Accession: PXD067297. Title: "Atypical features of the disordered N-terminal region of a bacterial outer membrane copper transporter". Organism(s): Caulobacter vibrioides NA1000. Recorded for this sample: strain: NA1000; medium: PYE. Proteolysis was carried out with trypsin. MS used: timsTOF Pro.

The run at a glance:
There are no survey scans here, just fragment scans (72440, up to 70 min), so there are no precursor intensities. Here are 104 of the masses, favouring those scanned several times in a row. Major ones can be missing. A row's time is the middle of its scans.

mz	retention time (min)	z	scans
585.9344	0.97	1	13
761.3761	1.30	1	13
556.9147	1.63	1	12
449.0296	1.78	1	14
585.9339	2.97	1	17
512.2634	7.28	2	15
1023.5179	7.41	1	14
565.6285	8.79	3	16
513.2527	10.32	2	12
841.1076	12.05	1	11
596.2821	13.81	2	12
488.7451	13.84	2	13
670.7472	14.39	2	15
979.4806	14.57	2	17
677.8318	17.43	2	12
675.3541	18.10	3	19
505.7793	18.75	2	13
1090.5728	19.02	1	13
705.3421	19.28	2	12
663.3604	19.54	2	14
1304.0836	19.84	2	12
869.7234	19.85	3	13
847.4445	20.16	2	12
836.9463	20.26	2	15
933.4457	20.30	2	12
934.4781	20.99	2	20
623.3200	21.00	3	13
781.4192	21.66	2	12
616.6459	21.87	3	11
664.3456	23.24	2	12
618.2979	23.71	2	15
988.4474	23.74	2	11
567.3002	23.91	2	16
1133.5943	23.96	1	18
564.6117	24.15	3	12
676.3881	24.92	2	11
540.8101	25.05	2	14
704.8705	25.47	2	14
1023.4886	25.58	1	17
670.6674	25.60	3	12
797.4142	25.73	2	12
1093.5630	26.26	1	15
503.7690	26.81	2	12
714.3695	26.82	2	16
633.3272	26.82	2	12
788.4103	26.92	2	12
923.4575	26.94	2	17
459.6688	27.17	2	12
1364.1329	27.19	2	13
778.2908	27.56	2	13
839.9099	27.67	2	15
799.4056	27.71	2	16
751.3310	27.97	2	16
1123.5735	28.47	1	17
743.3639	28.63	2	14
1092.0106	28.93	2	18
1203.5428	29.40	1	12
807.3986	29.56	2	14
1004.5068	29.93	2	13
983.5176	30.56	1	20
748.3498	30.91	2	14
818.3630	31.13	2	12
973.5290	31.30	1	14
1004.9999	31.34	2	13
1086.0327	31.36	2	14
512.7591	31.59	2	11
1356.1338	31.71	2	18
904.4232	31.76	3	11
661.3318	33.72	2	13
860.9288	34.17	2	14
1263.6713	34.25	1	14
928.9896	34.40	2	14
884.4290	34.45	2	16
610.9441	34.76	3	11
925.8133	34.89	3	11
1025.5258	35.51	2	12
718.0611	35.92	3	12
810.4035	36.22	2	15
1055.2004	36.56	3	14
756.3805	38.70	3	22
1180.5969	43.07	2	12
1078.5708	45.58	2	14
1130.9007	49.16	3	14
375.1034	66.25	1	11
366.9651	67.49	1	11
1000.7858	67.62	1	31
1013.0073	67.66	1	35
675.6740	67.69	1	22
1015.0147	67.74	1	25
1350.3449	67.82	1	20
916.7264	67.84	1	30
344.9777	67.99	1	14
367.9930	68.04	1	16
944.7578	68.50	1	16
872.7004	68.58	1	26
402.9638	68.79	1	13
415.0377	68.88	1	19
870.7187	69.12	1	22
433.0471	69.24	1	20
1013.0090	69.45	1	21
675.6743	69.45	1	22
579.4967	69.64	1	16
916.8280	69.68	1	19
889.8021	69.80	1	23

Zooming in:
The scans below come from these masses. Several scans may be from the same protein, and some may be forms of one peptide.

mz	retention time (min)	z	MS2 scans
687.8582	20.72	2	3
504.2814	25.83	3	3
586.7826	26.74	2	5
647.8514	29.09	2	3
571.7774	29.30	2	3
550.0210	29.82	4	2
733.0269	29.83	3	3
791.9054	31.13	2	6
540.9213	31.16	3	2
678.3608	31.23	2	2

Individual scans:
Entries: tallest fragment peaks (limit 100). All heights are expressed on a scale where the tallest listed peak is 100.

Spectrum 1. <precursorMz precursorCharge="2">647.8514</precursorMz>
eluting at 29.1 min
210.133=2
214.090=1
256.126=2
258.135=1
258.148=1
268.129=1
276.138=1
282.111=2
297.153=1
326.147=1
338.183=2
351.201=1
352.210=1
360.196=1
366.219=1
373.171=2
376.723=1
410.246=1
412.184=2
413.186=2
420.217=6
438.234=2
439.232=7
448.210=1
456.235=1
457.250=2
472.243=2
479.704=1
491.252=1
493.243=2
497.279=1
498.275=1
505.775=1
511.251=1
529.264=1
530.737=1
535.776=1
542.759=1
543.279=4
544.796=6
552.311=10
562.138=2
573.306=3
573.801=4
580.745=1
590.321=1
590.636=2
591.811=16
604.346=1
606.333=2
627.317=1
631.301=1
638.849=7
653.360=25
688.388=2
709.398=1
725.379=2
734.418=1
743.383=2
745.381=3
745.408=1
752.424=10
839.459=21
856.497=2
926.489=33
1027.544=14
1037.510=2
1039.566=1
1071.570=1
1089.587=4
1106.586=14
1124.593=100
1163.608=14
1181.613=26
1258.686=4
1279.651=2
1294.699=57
Fragment matches: 338.183 is y2 +YR, 439.232 is y3 +T, 552.311 is y4 +L, 653.360 is y5 +T, 752.424 is y6 +V, 376.723 is y6^2, 839.459 is y7 +S, 926.489 is y8 +S, 1027.544 is y9 +T, 1124.593 is y10 +P, 1181.613 is y11 +G, 543.279 is b6, 743.383 is b8 +VT, 734.418 is y6-H2O, 1106.586 is y10-H2O, 1163.608 is y11-H2O, 351.201 is b4-H2O, 438.234 is b5-H2O, 725.379 is b8-H2O, 638.849 is precursor-H2O^2, 1294.699 is precursor, 373.171 is int(PTSS)
Best match: LGPTSSVTLTYR
How sure: 99%
Source protein: TonB-dependent receptor (CCNA_01203, A0A0H3C6R8)

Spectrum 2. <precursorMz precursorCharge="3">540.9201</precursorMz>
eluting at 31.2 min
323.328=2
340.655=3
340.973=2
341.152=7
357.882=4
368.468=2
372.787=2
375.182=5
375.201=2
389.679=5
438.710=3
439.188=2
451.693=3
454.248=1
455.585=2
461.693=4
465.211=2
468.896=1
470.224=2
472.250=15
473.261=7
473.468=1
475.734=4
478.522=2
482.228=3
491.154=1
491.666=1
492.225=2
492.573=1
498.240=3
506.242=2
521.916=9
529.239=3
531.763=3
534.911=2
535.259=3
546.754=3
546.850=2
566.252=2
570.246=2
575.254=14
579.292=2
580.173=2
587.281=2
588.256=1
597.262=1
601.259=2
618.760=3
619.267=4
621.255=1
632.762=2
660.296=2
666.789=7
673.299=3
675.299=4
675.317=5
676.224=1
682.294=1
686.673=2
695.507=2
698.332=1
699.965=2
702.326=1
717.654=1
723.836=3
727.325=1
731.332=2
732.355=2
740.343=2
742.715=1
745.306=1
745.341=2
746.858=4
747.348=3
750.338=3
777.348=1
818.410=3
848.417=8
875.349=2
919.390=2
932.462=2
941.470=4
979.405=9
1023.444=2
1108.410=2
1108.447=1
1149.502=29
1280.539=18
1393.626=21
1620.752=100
Fragment matches: 375.201 is y3 +AER, 472.250 is y4 +P, 587.281 is y5 +D, 745.341 is y7 +TG, 941.470 is y9 +PV, 597.262 is y11^2 +VD[Cation:Ca], 1280.539 is y12 +S, 1393.626 is y13 +I, 465.211 is y13^3, 746.858 is y14^2 +V, 498.240 is y14^3, 521.916 is y15^3 +A, 777.348 is b8, 1149.502 is b12, 454.248 is y4-H2O, 570.246 is y5-NH3, 727.325 is y7-H2O, 588.256 is y11-H2O^2, 534.911 is precursor-H2O^3, 1620.752 is precursor, 470.224 is int(PVTGD)
Best match: GAVISVDPVTGDPAER with a calcium ion in place of two protons (+37.947 Da) (unlocalised)
How sure: 90%
Source protein: TonB-dependent receptor (CCNA_01203, A0A0H3C6R8)

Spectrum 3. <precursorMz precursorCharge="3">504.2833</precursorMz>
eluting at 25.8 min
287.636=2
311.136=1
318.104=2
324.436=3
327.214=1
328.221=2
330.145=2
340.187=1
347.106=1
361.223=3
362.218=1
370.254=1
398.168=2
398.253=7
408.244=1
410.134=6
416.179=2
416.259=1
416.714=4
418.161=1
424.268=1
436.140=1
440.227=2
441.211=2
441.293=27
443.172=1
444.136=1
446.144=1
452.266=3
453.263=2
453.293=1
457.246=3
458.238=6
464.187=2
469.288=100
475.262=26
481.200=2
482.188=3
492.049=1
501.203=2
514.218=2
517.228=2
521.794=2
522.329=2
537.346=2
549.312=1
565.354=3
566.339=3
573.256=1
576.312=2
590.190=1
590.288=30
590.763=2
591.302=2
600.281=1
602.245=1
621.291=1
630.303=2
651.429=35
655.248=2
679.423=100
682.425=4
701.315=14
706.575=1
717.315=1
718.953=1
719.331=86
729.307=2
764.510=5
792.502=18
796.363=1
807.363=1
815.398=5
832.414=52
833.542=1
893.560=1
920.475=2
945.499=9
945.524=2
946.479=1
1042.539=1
Fragment matches: 361.223 is y3 +SVR, 475.262 is y4 +N, 590.288 is y5 +D, 719.331 is y6 +E, 832.414 is y7 +I, 416.714 is y7^2, 945.499 is y8 +L, 1042.539 is y9 +P, 327.214 is b3 +RLG, 398.253 is b4 +A, 469.288 is b5 +A, 566.339 is b6 +P, 679.423 is b7 +L, 792.502 is b8 +I, 457.246 is y4-H2O, 458.238 is y4-NH3, 573.256 is y5-NH3, 701.315 is y6-H2O, 815.398 is y7-NH3, 452.266 is b5-NH3, 549.312 is b6-NH3, 370.254 is a4, 441.293 is a5, 651.429 is a7, 764.510 is a8, 416.179 is int(DNSV)
Best match: RLGAAPLIEDNSVR
How sure: 99%
Source protein: TonB-dependent receptor (CCNA_01203, A0A0H3C6R8)

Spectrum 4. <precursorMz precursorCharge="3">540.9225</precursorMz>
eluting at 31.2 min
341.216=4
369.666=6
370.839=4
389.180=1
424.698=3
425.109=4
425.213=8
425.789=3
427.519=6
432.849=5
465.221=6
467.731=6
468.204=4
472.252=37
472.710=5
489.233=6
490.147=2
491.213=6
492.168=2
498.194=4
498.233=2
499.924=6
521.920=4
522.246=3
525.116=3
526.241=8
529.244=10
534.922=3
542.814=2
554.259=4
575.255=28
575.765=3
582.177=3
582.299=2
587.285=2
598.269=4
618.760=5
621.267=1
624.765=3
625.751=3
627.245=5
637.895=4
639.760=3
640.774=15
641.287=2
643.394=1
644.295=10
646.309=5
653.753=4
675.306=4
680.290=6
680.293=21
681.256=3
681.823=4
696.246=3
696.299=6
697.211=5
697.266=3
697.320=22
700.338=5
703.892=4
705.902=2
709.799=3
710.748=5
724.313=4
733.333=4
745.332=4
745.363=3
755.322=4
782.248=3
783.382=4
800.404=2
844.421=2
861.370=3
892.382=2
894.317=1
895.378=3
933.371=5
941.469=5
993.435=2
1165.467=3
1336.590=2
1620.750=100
Fragment matches: 472.252 is y4, 587.285 is y5 +D, 644.295 is y6 +G, 844.421 is y8 +VT, 941.469 is y9 +P, 640.774 is y12^2 +SVD[Cation:Ca], 697.320 is y13^2 +I, 521.920 is y15^3 +AV, 341.216 is b4, 680.293 is b7 +SVD[Cation:Ca], 534.922 is precursor-H2O^3, 1620.750 is precursor
Best match: GAVISVDPVTGDPAER + a calcium ion in place of two protons (+37.947 Da) (site open)
How sure: 40%
Source protein: TonB-dependent receptor (CCNA_01203, A0A0H3C6R8), if the peptide is right

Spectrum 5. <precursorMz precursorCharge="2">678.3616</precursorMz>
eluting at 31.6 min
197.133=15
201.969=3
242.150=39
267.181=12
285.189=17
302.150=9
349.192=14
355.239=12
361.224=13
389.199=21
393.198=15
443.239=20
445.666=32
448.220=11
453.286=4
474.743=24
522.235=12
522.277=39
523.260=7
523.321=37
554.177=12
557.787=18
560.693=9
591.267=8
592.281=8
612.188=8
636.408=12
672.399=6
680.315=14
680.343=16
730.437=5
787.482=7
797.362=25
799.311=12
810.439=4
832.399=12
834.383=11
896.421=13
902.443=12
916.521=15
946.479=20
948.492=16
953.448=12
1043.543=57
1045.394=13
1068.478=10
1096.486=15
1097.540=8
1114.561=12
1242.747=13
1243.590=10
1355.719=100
Fragment matches: 361.224 is y3 +SVR, 591.267 is y5 +DN[Deamidated], 946.479 is y8 +LIE, 1043.543 is y9 +P, 522.277 is y9^2, 1114.561 is y10 +A, 557.787 is y10^2, 242.150 is b3 +LGA, 523.321 is b6 +APL, 636.408 is b7 +I, 1097.540 is y10-NH3, 1355.719 is precursor
Best match: LGAAPLIEDN[Deamidated]SVR
How sure: 98%
Source protein: TonB-dependent receptor (CCNA_01203, A0A0H3C6R8)

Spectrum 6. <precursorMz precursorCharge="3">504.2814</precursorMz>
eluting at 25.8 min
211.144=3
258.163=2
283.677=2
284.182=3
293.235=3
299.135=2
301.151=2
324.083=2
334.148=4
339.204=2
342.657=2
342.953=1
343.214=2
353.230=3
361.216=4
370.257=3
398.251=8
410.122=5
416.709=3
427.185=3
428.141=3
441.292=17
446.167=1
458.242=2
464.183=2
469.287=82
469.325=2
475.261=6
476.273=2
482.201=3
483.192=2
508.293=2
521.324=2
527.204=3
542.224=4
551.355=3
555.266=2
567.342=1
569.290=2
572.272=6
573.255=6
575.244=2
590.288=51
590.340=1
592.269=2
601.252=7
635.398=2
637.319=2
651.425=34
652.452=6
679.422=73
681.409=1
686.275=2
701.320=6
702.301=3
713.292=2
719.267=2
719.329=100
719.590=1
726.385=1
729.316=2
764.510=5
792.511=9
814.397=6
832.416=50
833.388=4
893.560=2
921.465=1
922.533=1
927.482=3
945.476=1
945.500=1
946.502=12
Same precursor as scan 3 and at about the same time. Recurring here: scan 3's b8, y3, y4, y5, y6, y7, y7^2 and y8.
Fragment matches: 361.216 is y3 +SVR, 475.261 is y4 +N, 590.288 is y5 +D, 719.329 is y6 +E, 832.416 is y7 +I, 416.709 is y7^2, 945.500 is y8 +L, 398.251 is b4, 469.287 is b5 +A, 283.677 is b6^2 +P, 679.422 is b7 +L, 792.511 is b8 +I, 343.214 is y3-H2O, 458.242 is y4-NH3, 572.272 is y5-H2O, 573.255 is y5-NH3, 701.320 is y6-H2O, 702.301 is y6-NH3, 814.397 is y7-H2O, 927.482 is y8-H2O, 370.257 is a4, 441.292 is a5, 651.425 is a7, 764.510 is a8, 211.144 is int(PL), 301.151 is int(NSV)
Best match: RLGAAPLIEDNSVR
How sure: 99%
Source protein: TonB-dependent receptor (CCNA_01203, A0A0H3C6R8)

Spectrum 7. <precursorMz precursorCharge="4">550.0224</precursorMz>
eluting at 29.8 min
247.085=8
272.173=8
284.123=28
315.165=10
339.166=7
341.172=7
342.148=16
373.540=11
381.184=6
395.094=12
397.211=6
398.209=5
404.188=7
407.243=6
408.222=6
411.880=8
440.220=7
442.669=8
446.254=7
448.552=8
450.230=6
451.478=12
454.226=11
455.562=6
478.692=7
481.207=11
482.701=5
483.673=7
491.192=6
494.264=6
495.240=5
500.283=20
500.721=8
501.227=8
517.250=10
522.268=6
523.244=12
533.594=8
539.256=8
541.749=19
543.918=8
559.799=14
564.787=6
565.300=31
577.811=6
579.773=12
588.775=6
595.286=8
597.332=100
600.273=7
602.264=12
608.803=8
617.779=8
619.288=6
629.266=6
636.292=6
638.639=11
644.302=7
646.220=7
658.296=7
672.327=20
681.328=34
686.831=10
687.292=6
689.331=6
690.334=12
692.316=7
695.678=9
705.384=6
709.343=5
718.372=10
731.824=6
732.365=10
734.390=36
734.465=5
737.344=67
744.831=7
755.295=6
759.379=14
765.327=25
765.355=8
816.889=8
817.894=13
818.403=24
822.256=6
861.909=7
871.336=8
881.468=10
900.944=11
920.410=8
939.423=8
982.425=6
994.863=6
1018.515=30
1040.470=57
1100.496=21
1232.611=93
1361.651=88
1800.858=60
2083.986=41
Fragment matches: 272.173 is y2 +PR, 500.283 is y4 +VE, 597.332 is y5 +P, 734.390 is y6 +H, 881.468 is y7 +F, 1018.515 is y8 +H, 1232.611 is y10 +DV, 1361.651 is y11 +E, 681.328 is y11^2, 759.379 is y13^2 +GV, 816.889 is y14^2 +D, 1800.858 is y16 +PA, 900.944 is y16^2, 2083.986 is y19 +PGE, 397.211 is b4, 494.264 is b5 +P, 565.300 is b6 +A, 737.344 is b8 +DG, 672.327 is y11-H2O^2, 818.403 is b9-H2O, 284.123 is int(PGE), 481.207 is int(EDVH)
Best match: LPGEPADGVEDVHFHPVEPR
How sure: 99%
Source protein: TonB-dependent receptor (CCNA_01203, A0A0H3C6R8)

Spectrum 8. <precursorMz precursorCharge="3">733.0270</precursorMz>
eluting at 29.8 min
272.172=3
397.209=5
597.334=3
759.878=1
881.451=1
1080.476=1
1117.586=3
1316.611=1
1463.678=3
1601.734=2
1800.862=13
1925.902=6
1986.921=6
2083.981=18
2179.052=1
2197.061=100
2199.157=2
Same neutral mass as scan 7, at another charge and at about the same time. Shared peaks include scan 7's b4, y2, y5, y16 and y19.
Fragment matches: 272.172 is y2 +PR, 597.334 is y5 +PVE, 1117.586 is y9, 1800.862 is y16, 1986.921 is y18 +GE, 2083.981 is y19 +P, 397.209 is b4, 1080.476 is b11, 1316.611 is b13 +VH, 1463.678 is b14 +F, 1925.902 is b18, 2197.061 is precursor
Best match: LPGEPADGVEDVHFHPVEPR
How sure: 90%
Source protein: TonB-dependent receptor (CCNA_01203, A0A0H3C6R8)

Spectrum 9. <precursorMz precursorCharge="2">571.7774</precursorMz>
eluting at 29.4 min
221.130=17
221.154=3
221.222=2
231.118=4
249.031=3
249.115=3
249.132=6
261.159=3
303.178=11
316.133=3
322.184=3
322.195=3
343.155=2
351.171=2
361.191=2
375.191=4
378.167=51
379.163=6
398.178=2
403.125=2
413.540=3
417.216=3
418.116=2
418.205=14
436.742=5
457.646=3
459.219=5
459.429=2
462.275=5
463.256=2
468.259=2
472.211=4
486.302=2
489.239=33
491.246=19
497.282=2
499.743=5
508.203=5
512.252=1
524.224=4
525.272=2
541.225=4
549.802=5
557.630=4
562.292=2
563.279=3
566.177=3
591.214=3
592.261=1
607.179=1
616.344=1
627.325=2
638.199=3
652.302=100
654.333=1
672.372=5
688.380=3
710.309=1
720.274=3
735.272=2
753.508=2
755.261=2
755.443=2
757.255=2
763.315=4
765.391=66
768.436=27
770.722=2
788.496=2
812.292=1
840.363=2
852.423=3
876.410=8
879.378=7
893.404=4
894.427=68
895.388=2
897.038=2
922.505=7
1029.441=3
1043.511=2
Fragment matches: 303.178 is y3 +AGR, 418.205 is y4 +D, 489.239 is y5 +A, 652.302 is y6 +Y, 765.391 is y7 +L, 894.427 is y8 +E, 378.167 is b3 +TFE, 491.246 is b4 +L, 840.363 is b7 +YAD, 472.211 is y5-NH3, 876.410 is y8-H2O, 512.252 is y9-H2O^2, 893.404 is b8-H2O, 221.130 is a2, 463.256 is a4
Best match: TFELYADAGR
How sure: 99%
Source protein: TonB-dependent receptor (CCNA_01203, A0A0H3C6R8)

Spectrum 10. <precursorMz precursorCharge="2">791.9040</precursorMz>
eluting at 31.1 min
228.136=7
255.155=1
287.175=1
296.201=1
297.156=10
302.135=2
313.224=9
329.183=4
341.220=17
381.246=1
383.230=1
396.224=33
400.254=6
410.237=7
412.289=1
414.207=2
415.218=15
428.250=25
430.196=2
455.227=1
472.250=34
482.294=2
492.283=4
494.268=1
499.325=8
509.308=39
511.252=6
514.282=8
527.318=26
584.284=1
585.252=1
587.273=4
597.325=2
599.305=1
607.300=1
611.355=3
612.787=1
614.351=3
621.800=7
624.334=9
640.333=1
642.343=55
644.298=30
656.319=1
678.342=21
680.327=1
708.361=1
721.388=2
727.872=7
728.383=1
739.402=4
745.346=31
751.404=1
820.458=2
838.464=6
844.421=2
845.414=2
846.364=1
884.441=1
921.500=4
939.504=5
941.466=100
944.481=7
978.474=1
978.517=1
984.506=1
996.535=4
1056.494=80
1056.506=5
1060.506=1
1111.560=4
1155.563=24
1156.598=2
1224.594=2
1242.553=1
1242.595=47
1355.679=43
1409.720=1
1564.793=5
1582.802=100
Against scan 2, the neutral mass is about 37.95 Da lighter. The peaks in common include that scan's y4, y5, y7 and y9. Shifted by that mass, divided by the ion's charge: scan 2's b8 to 739.402, b12 to 1111.560, y12 to 1242.595, y13 to 1355.679, y14^2 to 727.872.
Fragment matches: 472.250 is y4, 587.273 is y5 +D, 644.298 is y6 +G, 745.346 is y7 +T, 844.421 is y8 +V, 941.466 is y9 +P, 1056.494 is y10 +D, 1155.563 is y11 +V, 1242.595 is y12 +S, 621.800 is y12^2, 1355.679 is y13 +I, 678.342 is y13^2, 727.872 is y14^2 +V, 228.136 is b3 +GAV, 341.220 is b4 +I, 428.250 is b5 +S, 527.318 is b6 +V, 642.343 is b7 +D, 739.402 is b8 +P, 838.464 is b9 +V, 939.504 is b10 +T, 996.535 is b11 +G, 1111.560 is b12 +D, 455.227 is y4-NH3, 1224.594 is y12-H2O, 410.237 is b5-H2O, 509.308 is b6-H2O, 624.334 is b7-H2O, 721.388 is b8-H2O, 820.458 is b9-H2O, 921.500 is b10-H2O, 978.517 is b11-H2O, 313.224 is a4, 400.254 is a5, 499.325 is a6, 614.351 is a7, 1582.802 is precursor, 302.135 is int(SVD), 415.218 is int(ISVD)
Best match: GAVISVDPVTGDPAER
How sure: 99%
Source protein: TonB-dependent receptor (CCNA_01203, A0A0H3C6R8)

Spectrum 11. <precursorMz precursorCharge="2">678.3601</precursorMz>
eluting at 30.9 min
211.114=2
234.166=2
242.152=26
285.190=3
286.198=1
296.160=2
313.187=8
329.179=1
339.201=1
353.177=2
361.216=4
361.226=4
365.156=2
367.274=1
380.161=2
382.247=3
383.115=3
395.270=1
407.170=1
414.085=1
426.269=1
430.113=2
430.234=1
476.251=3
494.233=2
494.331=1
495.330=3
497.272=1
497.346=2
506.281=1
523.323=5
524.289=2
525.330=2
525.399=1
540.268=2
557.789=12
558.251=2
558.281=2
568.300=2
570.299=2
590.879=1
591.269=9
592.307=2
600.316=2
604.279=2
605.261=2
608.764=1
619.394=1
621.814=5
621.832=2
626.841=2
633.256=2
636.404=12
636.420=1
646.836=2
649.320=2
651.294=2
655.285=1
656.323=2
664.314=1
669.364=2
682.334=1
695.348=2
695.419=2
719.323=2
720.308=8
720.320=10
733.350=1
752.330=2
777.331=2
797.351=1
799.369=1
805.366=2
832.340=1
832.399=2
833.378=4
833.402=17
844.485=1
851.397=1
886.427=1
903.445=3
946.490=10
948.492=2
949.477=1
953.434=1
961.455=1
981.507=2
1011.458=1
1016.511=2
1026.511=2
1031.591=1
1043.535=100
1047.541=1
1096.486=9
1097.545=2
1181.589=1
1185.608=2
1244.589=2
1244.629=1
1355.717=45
The same precursor as scan 5. The peaks in common include that scan's b3, b6, b7, y3, y5, y8, y9 and y10^2.
Fragment matches: 361.216 is y3 +SVR, 476.251 is y4 +N[Deamidated], 591.269 is y5 +D, 720.320 is y6 +E, 833.402 is y7 +I, 946.490 is y8 +L, 1043.535 is y9 +P, 557.789 is y10^2 +A, 1185.608 is y11 +A, 621.814 is y12^2 +G, 242.152 is b3 +LGA, 313.187 is b4 +A, 523.323 is b6 +PL, 636.404 is b7 +I, 1181.589 is b12, 1026.511 is y9-NH3, 1097.545 is y10-NH3, 285.190 is a4, 495.330 is a6, 669.364 is precursor-H2O^2, 1355.717 is precursor, 568.300 is int(PLIED)
Best match: LGAAPLIEDN[Deamidated]SVR
How sure: 98%
Source protein: TonB-dependent receptor (CCNA_01203, A0A0H3C6R8)

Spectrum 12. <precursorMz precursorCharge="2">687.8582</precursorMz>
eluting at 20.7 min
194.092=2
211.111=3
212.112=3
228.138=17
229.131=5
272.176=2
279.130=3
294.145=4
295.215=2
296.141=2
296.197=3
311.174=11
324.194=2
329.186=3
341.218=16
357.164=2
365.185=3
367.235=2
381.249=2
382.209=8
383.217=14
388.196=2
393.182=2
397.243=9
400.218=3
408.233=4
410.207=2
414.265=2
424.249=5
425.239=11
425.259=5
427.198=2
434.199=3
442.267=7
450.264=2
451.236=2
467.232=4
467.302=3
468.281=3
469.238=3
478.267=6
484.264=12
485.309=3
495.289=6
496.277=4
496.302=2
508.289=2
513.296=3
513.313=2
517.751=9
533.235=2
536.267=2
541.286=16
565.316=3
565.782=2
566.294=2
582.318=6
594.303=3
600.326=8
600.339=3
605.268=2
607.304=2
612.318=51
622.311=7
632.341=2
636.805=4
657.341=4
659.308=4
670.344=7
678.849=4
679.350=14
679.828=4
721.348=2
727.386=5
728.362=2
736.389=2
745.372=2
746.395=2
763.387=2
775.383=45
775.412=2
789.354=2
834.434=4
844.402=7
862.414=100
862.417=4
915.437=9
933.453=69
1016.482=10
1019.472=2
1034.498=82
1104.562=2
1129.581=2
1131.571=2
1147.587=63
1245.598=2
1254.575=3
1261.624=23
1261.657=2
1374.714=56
Fragment matches: 383.217 is y3 +HAR, 484.264 is y4 +T, 541.286 is y5 +G, 612.318 is y6 +A, 775.383 is y7 +Y, 388.196 is y7^2, 862.417 is y8 +S, 933.453 is y9 +A, 467.232 is y9^2, 1034.498 is y10 +T, 517.751 is y10^2, 1147.587 is y11 +L, 1261.624 is y12 +N, 228.138 is b2 +LN, 341.218 is b3 +L, 442.267 is b4 +T, 513.296 is b5 +A, 600.339 is b6 +S, 763.387 is b7 +Y, 834.434 is b8 +A, 1129.581 is b11 +GTH, 229.131 is y2-NH3, 594.303 is y6-H2O, 844.402 is y8-H2O, 915.437 is y9-H2O, 1016.482 is y10-H2O, 565.782 is y11-NH3^2, 622.311 is y12-H2O^2, 211.111 is b2-NH3, 324.194 is b3-NH3, 424.249 is b4-H2O, 425.239 is b4-NH3, 495.289 is b5-H2O, 496.277 is b5-NH3, 582.318 is b6-H2O, 485.309 is a5, 678.849 is precursor-H2O^2, 679.350 is precursor-NH3^2, 1374.714 is precursor, 400.218 is int(NLTA)
Best match: LNLTASYAGTHAR
How sure: 99%
Source protein: TonB-dependent receptor (CCNA_01203, A0A0H3C6R8)

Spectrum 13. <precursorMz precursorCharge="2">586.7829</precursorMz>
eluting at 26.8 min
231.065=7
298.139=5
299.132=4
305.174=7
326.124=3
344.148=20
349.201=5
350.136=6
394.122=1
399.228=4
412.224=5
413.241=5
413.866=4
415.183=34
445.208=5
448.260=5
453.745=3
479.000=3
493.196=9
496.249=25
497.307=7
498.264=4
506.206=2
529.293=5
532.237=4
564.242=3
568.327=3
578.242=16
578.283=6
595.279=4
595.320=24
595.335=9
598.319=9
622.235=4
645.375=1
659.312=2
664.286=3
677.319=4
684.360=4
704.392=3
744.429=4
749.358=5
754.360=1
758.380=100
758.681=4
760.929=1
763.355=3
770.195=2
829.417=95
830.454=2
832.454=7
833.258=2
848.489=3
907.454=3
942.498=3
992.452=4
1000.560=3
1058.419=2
Fragment matches: 496.249 is y4, 595.320 is y5 +V, 758.380 is y6 +Y, 829.417 is y7 +A, 942.498 is y8 +I, 231.065 is b2 +DD, 344.148 is b3 +I, 415.183 is b4 +A, 578.242 is b5 +Y, 677.319 is b6 +V, 578.283 is y5-NH3, 659.312 is b6-H2O
Best match: DDIAYVYASR
How sure: 99%
Source protein: TonB-dependent receptor (CCNA_01203, A0A0H3C6R8)

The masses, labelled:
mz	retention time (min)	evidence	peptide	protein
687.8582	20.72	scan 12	LNLTASYAGTHAR	TonB-dependent receptor (A0A0H3C6R8)
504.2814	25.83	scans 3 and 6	RLGAAPLIEDNSVR	TonB-dependent receptor (A0A0H3C6R8)
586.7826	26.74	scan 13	DDIAYVYASR	TonB-dependent receptor (A0A0H3C6R8)
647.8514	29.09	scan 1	LGPTSSVTLTYR	TonB-dependent receptor (A0A0H3C6R8)
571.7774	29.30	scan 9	TFELYADAGR	TonB-dependent receptor (A0A0H3C6R8)
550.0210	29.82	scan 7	LPGEPADGVEDVHFHPVEPR	TonB-dependent receptor (A0A0H3C6R8)
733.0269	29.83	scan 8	LPGEPADGVEDVHFHPVEPR	TonB-dependent receptor (A0A0H3C6R8)
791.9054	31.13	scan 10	GAVISVDPVTGDPAER	TonB-dependent receptor (A0A0H3C6R8)
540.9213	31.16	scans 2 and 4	GAVISVDPVTGDPAER plus a calcium ion in place of two protons (+37.947 Da), site not determined	TonB-dependent receptor (A0A0H3C6R8)
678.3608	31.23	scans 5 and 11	LGAAPLIEDN[Deamidated]SVR	TonB-dependent receptor (A0A0H3C6R8)

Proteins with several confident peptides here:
- Scans 1, 2, 3, 5, 6, 7, 8, 9, 10, 11, 12 and 13: 8 peptides of TonB-dependent receptor (CCNA_01203, A0A0H3C6R8). These scans cover residues 427-436, 445-460, 528-540, 563-588 and 621-650 of its 660 residues. Scan 4 may belong here too.